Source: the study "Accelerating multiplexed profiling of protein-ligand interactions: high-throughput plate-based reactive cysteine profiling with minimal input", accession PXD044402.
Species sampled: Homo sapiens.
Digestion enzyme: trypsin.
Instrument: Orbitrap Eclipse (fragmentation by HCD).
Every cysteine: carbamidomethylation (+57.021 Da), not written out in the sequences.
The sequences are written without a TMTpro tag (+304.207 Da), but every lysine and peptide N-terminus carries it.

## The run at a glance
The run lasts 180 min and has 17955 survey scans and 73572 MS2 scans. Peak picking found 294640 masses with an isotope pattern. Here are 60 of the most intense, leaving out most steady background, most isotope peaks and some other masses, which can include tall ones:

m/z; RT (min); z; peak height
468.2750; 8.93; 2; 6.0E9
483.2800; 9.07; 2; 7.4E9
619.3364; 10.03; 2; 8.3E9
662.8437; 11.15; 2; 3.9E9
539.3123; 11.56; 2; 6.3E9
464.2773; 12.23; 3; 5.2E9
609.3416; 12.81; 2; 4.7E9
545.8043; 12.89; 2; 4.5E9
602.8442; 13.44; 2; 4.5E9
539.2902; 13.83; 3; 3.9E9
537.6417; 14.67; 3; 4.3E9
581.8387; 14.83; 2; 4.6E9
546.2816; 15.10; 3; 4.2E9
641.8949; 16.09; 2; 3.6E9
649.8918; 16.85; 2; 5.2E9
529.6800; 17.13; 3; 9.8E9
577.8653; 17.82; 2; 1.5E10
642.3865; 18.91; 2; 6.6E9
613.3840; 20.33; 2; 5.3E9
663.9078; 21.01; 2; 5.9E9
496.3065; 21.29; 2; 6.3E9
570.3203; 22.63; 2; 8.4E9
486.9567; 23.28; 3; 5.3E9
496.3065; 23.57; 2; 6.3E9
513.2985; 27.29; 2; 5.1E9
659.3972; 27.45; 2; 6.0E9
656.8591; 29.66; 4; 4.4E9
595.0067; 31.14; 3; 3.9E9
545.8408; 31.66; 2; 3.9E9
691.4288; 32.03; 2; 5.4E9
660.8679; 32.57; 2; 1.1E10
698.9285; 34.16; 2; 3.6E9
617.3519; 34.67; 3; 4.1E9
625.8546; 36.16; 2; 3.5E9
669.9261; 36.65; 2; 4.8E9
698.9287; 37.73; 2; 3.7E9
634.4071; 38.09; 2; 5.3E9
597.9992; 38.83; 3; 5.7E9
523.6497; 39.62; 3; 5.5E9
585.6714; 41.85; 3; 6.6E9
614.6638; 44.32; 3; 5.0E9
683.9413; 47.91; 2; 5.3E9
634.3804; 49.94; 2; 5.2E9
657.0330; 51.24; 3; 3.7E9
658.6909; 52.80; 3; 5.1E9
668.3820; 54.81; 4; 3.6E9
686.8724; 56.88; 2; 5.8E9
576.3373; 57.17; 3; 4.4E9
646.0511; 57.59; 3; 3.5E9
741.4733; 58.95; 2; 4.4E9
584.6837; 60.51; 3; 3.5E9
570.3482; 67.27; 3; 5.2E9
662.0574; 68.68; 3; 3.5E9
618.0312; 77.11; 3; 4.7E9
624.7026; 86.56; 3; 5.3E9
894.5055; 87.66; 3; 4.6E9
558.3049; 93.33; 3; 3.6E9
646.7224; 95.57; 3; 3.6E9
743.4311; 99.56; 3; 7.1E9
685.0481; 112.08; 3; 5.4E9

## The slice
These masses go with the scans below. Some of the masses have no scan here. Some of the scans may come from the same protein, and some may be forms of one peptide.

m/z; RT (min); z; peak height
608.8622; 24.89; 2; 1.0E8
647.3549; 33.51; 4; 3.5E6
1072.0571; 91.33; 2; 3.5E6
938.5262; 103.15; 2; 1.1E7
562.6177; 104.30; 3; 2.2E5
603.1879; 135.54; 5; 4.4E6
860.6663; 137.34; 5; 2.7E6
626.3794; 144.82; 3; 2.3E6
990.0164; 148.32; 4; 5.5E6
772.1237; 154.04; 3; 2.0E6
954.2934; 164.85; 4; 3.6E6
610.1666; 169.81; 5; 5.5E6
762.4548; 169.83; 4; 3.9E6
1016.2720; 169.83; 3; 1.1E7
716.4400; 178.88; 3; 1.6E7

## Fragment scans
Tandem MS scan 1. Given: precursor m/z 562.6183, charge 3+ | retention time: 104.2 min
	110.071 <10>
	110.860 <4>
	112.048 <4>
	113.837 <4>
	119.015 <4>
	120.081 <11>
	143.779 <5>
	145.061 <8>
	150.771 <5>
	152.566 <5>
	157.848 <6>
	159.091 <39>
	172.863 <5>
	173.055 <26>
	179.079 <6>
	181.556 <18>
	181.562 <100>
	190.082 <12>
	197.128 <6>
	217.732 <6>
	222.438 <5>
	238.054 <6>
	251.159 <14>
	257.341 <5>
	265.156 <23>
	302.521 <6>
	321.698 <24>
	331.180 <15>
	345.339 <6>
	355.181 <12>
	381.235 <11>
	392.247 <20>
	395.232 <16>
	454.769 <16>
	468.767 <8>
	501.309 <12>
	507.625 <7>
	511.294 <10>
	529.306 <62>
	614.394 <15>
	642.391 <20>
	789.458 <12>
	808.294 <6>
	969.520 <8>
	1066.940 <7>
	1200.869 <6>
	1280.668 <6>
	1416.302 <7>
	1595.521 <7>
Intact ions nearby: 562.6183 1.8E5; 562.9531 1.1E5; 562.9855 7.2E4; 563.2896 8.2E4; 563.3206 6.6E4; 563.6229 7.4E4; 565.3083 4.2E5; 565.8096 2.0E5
Top hit: SHIFFWTWSGN
Match probability: 99%
Source protein: Echinoderm microtubule-associated protein-like 4 (EML4, Q9HC35)
Ion assignments: 529.31 [b2], 159.09 [imm W], 173.06 [y2-NH3], 321.70 [b3++], 265.16 [b2++], 642.39 [b3], 392.25 [b1], 395.23 [b4++], 614.39 [a3], 501.31 [a2], 190.08 [y2], 789.46 [b4], 120.08 [imm F], 511.29 [b2-H2O], 110.07 [imm H], 468.77 [b5++], 145.06 [int. SG]

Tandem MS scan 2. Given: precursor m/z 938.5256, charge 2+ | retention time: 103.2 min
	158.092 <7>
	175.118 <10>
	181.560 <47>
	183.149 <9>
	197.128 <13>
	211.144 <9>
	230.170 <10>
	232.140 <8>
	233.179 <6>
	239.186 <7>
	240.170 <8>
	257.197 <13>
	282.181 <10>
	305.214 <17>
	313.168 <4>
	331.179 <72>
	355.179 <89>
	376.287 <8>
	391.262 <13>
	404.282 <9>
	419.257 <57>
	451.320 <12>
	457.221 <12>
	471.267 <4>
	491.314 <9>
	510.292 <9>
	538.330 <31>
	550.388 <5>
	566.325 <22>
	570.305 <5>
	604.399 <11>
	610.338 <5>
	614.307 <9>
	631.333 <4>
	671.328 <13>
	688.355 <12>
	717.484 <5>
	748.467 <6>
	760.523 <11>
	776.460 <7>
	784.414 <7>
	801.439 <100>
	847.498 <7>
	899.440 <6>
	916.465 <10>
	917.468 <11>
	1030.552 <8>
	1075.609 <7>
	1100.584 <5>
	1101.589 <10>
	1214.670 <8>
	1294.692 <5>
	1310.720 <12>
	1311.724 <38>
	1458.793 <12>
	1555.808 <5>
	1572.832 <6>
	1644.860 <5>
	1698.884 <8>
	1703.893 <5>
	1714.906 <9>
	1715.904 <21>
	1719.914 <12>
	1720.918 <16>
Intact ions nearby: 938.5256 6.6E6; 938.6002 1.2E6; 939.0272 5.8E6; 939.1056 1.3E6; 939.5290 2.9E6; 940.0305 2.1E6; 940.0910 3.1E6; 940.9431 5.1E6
Top hit: not identified

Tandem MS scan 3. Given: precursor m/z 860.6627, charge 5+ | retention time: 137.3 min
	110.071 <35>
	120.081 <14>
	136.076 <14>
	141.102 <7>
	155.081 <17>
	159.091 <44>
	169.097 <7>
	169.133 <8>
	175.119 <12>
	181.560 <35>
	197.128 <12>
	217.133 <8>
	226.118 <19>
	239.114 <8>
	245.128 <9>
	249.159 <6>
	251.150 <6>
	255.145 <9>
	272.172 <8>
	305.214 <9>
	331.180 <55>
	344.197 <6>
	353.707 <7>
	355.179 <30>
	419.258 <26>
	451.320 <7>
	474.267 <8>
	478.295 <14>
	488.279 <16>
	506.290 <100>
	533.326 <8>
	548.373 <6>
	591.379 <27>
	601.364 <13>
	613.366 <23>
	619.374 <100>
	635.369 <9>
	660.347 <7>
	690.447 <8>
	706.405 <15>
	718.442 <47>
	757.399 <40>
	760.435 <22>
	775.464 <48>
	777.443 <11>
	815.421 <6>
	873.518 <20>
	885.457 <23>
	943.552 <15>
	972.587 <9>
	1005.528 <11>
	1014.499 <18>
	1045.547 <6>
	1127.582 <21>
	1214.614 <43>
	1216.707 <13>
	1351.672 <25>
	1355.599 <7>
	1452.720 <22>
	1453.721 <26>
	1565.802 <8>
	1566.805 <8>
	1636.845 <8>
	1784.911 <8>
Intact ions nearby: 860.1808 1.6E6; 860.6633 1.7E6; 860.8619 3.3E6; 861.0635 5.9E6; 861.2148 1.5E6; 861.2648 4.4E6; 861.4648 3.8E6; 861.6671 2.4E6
Top hit: NSLVGPAWQTGLHHLAGPVYIFAITHSLEQPWTTPR
Match probability: 99%
Source protein: TELO2-interacting protein 2 (TTI2, Q6NXR4)
Ion assignments: 619.37 [b3], 506.29 [b2], 775.46 [b5], 718.44 [b4], 159.09 [imm W], 1214.61 [y10], 757.40 [y6], 110.07 [imm H], 355.18 [int. PAW], 591.38 [a3], 419.26 [b1], 1453.72 [y12 isotope], 1351.67 [y11], 885.46 [y7], 1452.72 [y12], 1127.58 [y9], 226.12 [int. QP], 1014.50 [y8], 155.08 [int. GP], 488.28 [b2-H2O], 943.55 [b7], 478.30 [a2], 120.08 [imm F], 136.08 [imm Y], 601.36 [b3-H2O], 197.13 [int. PV], 175.12 [y1], 255.15 [y2-NH3], 305.21 [intact tag], 239.11 [int. TH], 690.45 [a4], 1636.85 [y14], 1566.81 [y13 isotope], 474.27 [y4], 272.17 [y2], 1565.80 [y13], 169.13 [int. PV-CO], 660.35 [y5], 169.10 [int. PA], 141.10 [int. PA-CO], 251.15 [int. LH]

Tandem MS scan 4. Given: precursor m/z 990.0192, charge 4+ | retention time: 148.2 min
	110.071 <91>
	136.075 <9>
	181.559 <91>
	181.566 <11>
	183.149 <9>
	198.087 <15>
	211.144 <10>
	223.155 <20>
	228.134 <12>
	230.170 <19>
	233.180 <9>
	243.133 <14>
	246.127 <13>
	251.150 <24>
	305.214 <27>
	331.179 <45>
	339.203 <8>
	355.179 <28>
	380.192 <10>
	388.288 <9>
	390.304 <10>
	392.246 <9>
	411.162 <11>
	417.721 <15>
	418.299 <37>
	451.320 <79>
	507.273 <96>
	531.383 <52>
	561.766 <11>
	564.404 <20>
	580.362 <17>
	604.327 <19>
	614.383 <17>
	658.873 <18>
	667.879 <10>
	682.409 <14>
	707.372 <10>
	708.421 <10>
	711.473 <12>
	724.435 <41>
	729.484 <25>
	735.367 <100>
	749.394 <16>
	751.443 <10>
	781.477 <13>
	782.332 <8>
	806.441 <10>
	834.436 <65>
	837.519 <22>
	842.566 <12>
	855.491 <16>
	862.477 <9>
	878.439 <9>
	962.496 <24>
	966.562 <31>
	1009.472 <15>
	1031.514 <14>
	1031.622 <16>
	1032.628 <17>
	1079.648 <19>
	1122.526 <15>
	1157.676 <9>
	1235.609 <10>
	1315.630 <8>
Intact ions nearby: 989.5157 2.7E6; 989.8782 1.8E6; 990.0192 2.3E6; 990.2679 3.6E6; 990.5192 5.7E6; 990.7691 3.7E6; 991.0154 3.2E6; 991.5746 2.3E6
Top hit: SDPMVQCIIEESGEHIIAGAGELHLEICLK
Match probability: 90%
Source protein: Elongation factor 2 (EEF2, P13639)
Ion assignments: 735.37 [b4], 507.27 [b2], 110.07 [imm H], 451.32 [y1], 834.44 [b5], 724.44 [y3], 966.56 [y5], 305.21 [intact tag], 962.50 [b6], 251.15 [int. HI], 837.52 [y4], 223.16 [int. HI-CO], 564.40 [y2], 604.33 [b3], 1079.65 [y6], 1122.53 [b7], 243.13 [int. IE], 228.13 [int. VQ], 411.16 [int. SGEH], 1235.61 [b8], 380.19 [int. EHI], 806.44 [a5], 707.37 [a4], 392.25 [b1]

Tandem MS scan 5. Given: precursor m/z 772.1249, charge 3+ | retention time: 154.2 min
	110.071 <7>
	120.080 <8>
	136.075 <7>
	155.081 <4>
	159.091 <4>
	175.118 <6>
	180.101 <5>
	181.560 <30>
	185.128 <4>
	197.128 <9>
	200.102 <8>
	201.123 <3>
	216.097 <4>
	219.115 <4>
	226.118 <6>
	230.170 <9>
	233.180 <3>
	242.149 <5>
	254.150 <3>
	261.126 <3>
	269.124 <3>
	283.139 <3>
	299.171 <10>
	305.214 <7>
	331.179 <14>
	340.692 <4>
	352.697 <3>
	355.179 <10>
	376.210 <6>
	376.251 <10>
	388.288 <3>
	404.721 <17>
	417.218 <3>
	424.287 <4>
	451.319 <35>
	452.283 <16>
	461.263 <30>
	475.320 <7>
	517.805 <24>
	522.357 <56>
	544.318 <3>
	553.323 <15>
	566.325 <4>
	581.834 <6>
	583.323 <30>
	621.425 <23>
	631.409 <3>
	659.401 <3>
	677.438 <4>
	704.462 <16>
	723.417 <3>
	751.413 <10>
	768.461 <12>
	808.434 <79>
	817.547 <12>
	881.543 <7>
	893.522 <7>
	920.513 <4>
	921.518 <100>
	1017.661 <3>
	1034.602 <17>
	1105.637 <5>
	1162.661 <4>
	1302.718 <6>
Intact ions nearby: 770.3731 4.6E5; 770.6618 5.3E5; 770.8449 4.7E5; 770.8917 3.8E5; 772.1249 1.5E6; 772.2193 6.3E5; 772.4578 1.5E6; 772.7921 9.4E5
Top hit: FMPAGLIAGASLLM(+15.99)VAK
Match probability: 99%
Source protein: Transmembrane protein 14C (TMEM14C, Q9P0S9)
Ion assignments: 921.52 [b6], 808.43 [b5], 522.36 [y2], 451.32 [y1], 583.32 [b2], 621.43 [y3], 1034.60 [b7], 452.28 [b1], 704.46 [y4-CH4SO], 817.55 [y5-CH4SO], 768.46 [y4], 751.41 [b4], 200.10 [int. AGA], 120.08 [imm F], 305.21 [intact tag], 893.52 [a6], 881.54 [y5], 1302.72 [b11-H2O], 226.12 [int. PAG], 1105.64 [b8], 242.15 [int. AGL], 185.13 [int. IA], 216.10 [int. GAS], 1162.66 [b9], 424.29 [a1], 261.13 [int. LM(+15.99)], 201.12 [int. SL], 723.42 [a4], 1017.66 [y7-CH4SO]

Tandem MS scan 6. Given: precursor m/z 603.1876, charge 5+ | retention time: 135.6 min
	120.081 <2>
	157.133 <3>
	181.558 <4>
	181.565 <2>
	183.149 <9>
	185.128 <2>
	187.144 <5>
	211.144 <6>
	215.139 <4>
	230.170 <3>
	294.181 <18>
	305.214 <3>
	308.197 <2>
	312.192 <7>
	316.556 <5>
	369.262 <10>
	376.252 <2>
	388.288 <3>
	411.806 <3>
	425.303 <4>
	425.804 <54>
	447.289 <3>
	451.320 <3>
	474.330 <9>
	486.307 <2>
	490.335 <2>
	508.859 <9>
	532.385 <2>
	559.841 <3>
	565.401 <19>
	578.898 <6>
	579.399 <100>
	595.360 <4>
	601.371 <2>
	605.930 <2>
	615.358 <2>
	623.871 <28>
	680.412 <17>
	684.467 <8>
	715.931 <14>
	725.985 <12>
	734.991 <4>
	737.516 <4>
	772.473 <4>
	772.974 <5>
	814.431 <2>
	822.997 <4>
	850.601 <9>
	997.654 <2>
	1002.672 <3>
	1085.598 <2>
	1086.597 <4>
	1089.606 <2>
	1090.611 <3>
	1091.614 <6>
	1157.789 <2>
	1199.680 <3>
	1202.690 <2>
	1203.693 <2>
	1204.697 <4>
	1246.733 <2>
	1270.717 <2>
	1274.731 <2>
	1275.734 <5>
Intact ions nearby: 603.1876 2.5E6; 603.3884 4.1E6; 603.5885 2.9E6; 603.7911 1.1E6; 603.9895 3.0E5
Top hit: KLPPLPLTLALGAFLNHRK
Match probability: 99%
Source protein: Mitochondrial import receptor subunit TOM40 homolog (TOMM40, O96008)
Ion assignments: 579.40 [b5++], 425.80 [b2++], 623.87 [y8++], 294.18 [int. PLT-H2O], 680.41 [y9++], 715.93 [y10++], 725.99 [b8-H2O++], 369.26 [b1++], 850.60 [b2], 474.33 [b3++], 183.15 [int. LP-CO], 684.47 [b7++], 312.19 [int. PLT], 211.14 [int. LP], 772.97 [y11++ isotope], 187.14 [int. LT-CO], 737.52 [b1], 734.99 [b8++], 772.47 [y11++], 215.14 [int. LT], 595.36 [y7++], 823.00 [y12++], 559.84 [y6++], 305.21 [intact tag], 451.32 [y1], 157.13 [int. LA-CO], 1157.79 [b5], 308.20 [int. LPP], 1246.73 [y8], 615.36 [y8-NH3++], 120.08 [imm F], 185.13 [int. LA], 486.31 [y5++]

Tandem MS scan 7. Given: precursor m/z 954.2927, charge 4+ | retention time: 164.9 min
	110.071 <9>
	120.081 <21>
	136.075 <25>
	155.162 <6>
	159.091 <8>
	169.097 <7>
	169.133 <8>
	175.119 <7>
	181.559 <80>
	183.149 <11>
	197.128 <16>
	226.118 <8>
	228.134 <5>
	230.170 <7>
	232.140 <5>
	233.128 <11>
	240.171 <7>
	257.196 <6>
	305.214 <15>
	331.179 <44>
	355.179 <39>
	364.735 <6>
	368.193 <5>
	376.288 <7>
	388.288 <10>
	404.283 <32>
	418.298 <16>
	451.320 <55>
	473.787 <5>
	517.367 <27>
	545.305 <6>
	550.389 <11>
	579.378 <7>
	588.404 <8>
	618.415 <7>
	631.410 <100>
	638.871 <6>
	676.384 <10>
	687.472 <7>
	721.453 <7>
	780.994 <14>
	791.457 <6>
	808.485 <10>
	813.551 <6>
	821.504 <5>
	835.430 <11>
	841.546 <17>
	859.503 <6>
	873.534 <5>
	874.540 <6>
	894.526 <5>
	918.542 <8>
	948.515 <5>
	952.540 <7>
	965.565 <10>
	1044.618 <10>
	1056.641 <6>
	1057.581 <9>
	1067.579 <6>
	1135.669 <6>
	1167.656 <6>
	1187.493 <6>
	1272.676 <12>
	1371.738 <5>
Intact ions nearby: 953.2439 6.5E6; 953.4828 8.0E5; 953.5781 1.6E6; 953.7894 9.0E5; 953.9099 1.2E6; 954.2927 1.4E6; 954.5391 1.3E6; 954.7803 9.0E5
Top hit: VIAVADDFCKVHLFQYPCSKAK via the M+1 peak
Match probability: 80%
Lower-ranked matches: something unlisted (20%)
Source protein: Echinoderm microtubule-associated protein-like 4 (EML4, Q9HC35), if the peptide is right
Ion assignments: 451.32 [y1], 404.28 [b1], 517.37 [b2], 136.08 [imm Y], 120.08 [imm F], 305.21 [intact tag], 110.07 [imm H], 588.40 [b3], 687.47 [b4], 376.29 [a1], 1167.66 [b15-H2O++], 874.54 [b6 isotope], 873.53 [b6]

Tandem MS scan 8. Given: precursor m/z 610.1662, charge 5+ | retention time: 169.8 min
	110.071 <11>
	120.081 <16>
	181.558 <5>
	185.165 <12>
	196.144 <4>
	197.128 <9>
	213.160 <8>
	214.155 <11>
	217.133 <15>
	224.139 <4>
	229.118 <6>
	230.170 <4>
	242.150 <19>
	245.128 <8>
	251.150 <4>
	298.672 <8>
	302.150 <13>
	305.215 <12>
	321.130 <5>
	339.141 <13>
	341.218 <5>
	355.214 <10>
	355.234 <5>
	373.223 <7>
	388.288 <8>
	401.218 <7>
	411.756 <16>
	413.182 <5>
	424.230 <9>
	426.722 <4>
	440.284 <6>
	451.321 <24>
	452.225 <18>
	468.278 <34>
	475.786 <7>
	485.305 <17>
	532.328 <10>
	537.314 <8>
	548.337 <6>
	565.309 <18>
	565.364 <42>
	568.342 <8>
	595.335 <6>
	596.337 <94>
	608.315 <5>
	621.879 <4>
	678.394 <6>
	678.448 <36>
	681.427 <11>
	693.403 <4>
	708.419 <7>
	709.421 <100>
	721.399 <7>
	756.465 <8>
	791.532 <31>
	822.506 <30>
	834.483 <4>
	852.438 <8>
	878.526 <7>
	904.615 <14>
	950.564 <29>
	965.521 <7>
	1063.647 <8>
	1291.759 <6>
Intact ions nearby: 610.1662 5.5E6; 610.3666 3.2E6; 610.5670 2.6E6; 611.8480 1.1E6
Top hit: YQLLQLVEPFGVISNHLILNK
Match probability: 99%
Source protein: Matrin-3 (MATR3, P43243)
Ion assignments: 709.42 [b3], 596.34 [b2], 565.36 [y2], 678.45 [y3], 468.28 [b1], 791.53 [y4], 822.51 [b4], 950.56 [b5], 451.32 [y1], 242.15 [int. QL], 452.23 [int. ISNH], 120.08 [imm F], 217.13 [int. PF-CO], 904.62 [y5], 302.15 [int. PFG], 339.14 [int. SNH], 305.22 [intact tag], 185.17 [int. LV-CO], 110.07 [imm H], 214.16 [int. QL-CO], 681.43 [a3], 568.34 [a2], 213.16 [int. LV], 245.13 [int. PF], 1063.65 [b6], 756.47 [y11++], 401.22 [int. PFGV], 878.53 [y13++], 548.34 [y2-NH3], 229.12 [int. VE], 440.28 [a1], 1291.76 [b8], 341.22 [int. QLV], 355.23 [int. QLL], 321.13 [int. SNH-H2O], 251.15 [int. HL], 621.88 [y8++]

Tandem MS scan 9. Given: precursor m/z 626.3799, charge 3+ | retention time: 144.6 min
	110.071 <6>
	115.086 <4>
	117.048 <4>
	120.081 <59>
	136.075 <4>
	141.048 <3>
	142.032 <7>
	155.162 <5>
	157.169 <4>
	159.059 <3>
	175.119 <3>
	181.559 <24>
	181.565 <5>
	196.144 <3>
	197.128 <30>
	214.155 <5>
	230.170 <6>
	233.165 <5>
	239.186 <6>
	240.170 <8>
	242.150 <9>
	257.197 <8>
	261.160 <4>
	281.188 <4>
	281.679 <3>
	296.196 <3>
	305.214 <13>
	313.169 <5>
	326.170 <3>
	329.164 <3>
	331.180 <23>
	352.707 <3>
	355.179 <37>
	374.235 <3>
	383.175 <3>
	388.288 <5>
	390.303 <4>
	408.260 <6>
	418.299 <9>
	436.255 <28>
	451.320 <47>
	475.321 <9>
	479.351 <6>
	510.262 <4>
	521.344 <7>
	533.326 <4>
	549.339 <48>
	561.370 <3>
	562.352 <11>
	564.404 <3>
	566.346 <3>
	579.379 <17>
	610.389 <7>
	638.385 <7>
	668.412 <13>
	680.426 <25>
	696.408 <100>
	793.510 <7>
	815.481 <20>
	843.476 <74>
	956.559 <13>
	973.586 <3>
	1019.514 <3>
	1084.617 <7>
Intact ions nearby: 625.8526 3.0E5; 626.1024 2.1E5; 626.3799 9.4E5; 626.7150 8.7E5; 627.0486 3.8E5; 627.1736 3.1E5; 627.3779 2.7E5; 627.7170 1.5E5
Top hit: MLFFLQLTQK
Match probability: 99%
Source protein: Mediator of RNA polymerase II transcription subunit 14 (MED14, O60244)
Ion assignments: 696.41 [b3], 843.48 [b4], 120.08 [imm F], 549.34 [b2], 451.32 [y1], 436.26 [b1], 680.43 [y3], 815.48 [a4], 579.38 [y2], 956.56 [b5], 668.41 [a3], 305.21 [intact tag], 562.35 [y2-NH3], 242.15 [int. LQ], 521.34 [a2], 793.51 [y4], 1084.62 [b6], 408.26 [a1], 233.17 [int. LF-CO], 214.16 [int. LQ-CO], 261.16 [int. LF], 281.68 [y2-NH3++], 561.37 [y2-H2O]

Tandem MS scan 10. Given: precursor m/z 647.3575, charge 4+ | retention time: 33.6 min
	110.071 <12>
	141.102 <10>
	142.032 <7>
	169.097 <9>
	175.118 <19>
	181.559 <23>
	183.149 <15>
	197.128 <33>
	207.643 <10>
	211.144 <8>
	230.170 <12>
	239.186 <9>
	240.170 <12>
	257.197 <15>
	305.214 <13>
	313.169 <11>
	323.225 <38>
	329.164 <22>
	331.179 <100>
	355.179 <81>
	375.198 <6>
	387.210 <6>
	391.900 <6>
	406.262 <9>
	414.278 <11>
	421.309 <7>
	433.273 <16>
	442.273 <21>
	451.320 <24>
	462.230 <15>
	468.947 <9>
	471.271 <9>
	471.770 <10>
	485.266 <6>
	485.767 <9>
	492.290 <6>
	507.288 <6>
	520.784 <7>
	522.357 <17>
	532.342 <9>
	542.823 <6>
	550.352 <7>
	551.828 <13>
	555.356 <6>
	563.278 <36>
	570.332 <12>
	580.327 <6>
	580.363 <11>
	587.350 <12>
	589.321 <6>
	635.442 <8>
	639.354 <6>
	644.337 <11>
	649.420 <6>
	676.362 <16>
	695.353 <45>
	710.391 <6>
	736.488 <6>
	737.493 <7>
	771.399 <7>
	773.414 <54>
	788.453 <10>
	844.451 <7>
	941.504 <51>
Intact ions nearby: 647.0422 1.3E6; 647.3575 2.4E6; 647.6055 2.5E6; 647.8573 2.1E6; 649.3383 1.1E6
Top hit: none found

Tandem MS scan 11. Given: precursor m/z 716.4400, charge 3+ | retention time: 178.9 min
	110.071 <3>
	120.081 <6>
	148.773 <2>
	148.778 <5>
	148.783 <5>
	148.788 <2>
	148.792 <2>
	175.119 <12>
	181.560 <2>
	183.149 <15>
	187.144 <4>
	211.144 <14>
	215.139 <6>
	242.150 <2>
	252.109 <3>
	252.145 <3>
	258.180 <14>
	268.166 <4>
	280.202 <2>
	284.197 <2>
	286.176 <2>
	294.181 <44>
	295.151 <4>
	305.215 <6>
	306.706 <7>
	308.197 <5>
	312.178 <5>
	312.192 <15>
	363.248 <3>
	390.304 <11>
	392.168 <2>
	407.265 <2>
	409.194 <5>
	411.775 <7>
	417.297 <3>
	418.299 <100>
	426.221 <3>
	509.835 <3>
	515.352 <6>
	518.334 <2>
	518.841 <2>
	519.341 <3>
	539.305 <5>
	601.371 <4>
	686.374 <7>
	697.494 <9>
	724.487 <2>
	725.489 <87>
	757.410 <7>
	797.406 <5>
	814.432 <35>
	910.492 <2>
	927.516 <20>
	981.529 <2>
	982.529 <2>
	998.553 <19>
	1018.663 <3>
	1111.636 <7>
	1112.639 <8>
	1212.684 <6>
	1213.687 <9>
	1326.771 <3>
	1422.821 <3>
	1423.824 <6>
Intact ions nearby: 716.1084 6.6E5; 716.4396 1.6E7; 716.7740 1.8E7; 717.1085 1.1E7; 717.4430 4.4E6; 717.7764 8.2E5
Top hit: LPPLPLTLALGAFLNHR
Match probability: 99%
Source protein: Mitochondrial import receptor subunit TOM40 homolog (TOMM40, O96008)
Ion assignments: 418.30 [b1], 725.49 [b4], 294.18 [int. PLT-H2O], 814.43 [y7], 927.52 [y8], 998.55 [y9], 312.19 [int. PLT], 183.15 [int. PL-CO], 211.14 [int. PL], 175.12 [y1], 390.30 [a1], 697.49 [a4], 1213.69 [y11 isotope], 1112.64 [y10 isotope], 757.41 [y6], 1111.64 [y10], 686.37 [y5], 1212.68 [y11], 305.22 [intact tag], 515.35 [b2], 120.08 [imm F], 215.14 [int. LT], 308.20 [int. PPL], 312.18 [y2], 409.19 [y3-NH3], 539.31 [y4], 797.41 [y7-NH3], 268.17 [int. TLA-H2O], 295.15 [y2-NH3], 187.14 [int. LT-CO], 426.22 [y3], 110.07 [imm H], 1422.82 [y13], 1018.66 [b7-H2O], 252.11 [int. NH], 910.49 [y8-NH3], 286.18 [int. TLA], 982.53 [y9-NH3 isotope], 518.33 [int. PPLPL], 981.53 [y9-NH3], 242.15 [int. ALG]

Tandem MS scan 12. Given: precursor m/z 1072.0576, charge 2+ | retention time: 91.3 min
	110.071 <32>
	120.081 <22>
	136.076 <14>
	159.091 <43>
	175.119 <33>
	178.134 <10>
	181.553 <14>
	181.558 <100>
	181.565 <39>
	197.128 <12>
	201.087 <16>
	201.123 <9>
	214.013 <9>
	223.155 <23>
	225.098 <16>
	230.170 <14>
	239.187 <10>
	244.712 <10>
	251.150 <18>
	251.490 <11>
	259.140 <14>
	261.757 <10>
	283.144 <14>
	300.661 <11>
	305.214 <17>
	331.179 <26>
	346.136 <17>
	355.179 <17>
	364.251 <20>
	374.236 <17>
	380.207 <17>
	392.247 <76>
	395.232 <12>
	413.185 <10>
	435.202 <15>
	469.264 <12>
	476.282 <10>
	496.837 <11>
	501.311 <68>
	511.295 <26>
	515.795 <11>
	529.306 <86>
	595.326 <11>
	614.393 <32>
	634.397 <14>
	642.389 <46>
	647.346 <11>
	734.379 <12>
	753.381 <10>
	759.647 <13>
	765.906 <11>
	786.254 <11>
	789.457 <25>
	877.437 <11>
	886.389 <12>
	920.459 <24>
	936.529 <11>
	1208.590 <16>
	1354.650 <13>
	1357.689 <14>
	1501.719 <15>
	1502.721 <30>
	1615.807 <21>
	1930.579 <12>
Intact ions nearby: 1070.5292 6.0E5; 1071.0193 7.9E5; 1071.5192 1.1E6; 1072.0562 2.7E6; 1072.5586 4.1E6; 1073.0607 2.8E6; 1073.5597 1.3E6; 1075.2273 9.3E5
Against scan 1, the neutral mass is about 457.27 Da heavier. Shared peaks include scan 1's b1, b2, b3 and b4. Moved by the same mass: scan 1's y2 to 647.35 (y6 here).
Top hit: SHIFFWTWSGNSLTR
Match probability: 99%
Source protein: Echinoderm microtubule-associated protein-like 4 (EML4, Q9HC35)
Ion assignments: 529.31 [b2], 392.25 [b1], 501.31 [a2], 642.39 [b3], 159.09 [imm W], 175.12 [y1], 614.39 [a3], 110.07 [imm H], 511.30 [b2-H2O], 789.46 [b4], 920.46 [y8], 223.16 [int. HI-CO], 120.08 [imm F], 364.25 [a1], 251.15 [int. HI], 305.21 [intact tag], 346.14 [int. SGNS], 435.20 [int. FWT], 1501.72 [y12], 259.14 [y2-NH3], 1354.65 [y11], 734.38 [y7], 936.53 [b5], 647.35 [y6], 476.28 [y4], 201.12 [int. SL]

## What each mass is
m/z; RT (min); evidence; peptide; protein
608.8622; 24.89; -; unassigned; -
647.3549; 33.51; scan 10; unassigned; -
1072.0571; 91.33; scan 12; SHIFFWTWSGNSLTR; EML4
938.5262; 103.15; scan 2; unassigned; -
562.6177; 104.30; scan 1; SHIFFWTWSGN; EML4
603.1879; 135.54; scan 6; KLPPLPLTLALGAFLNHRK; TOMM40
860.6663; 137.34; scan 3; NSLVGPAWQTGLHHLAGPVYIFAITHSLEQPWTTPR; TTI2
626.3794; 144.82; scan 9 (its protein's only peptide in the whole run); MLFFLQLTQK; MED14 (rests on one peptide)
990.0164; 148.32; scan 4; SDPMVQCIIEESGEHIIAGAGELHLEICLK; EEF2
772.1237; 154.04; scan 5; FMPAGLIAGASLLM(+15.99)VAK; TMEM14C
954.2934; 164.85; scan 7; VIAVADDFCKVHLFQYPCSKAK via the M+1 peak (uncertain); EML4, if the peptide is right
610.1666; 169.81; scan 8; YQLLQLVEPFGVISNHLILNK; MATR3
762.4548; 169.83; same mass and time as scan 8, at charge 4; YQLLQLVEPFGVISNHLILNK; MATR3
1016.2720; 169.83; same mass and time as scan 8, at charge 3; YQLLQLVEPFGVISNHLILNK; MATR3
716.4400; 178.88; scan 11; LPPLPLTLALGAFLNHR; TOMM40

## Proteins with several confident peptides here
- Scans 1 and 12: 2 peptides of Echinoderm microtubule-associated protein-like 4 (EML4, Q9HC35). These scans cover residues 431-445 of its 981 residues. Scan 7 may belong here too.
- Scans 6 and 11: 2 peptides of Mitochondrial import receptor subunit TOM40 homolog (TOMM40, O96008). These scans cover residues 331-349 of its 361 residues.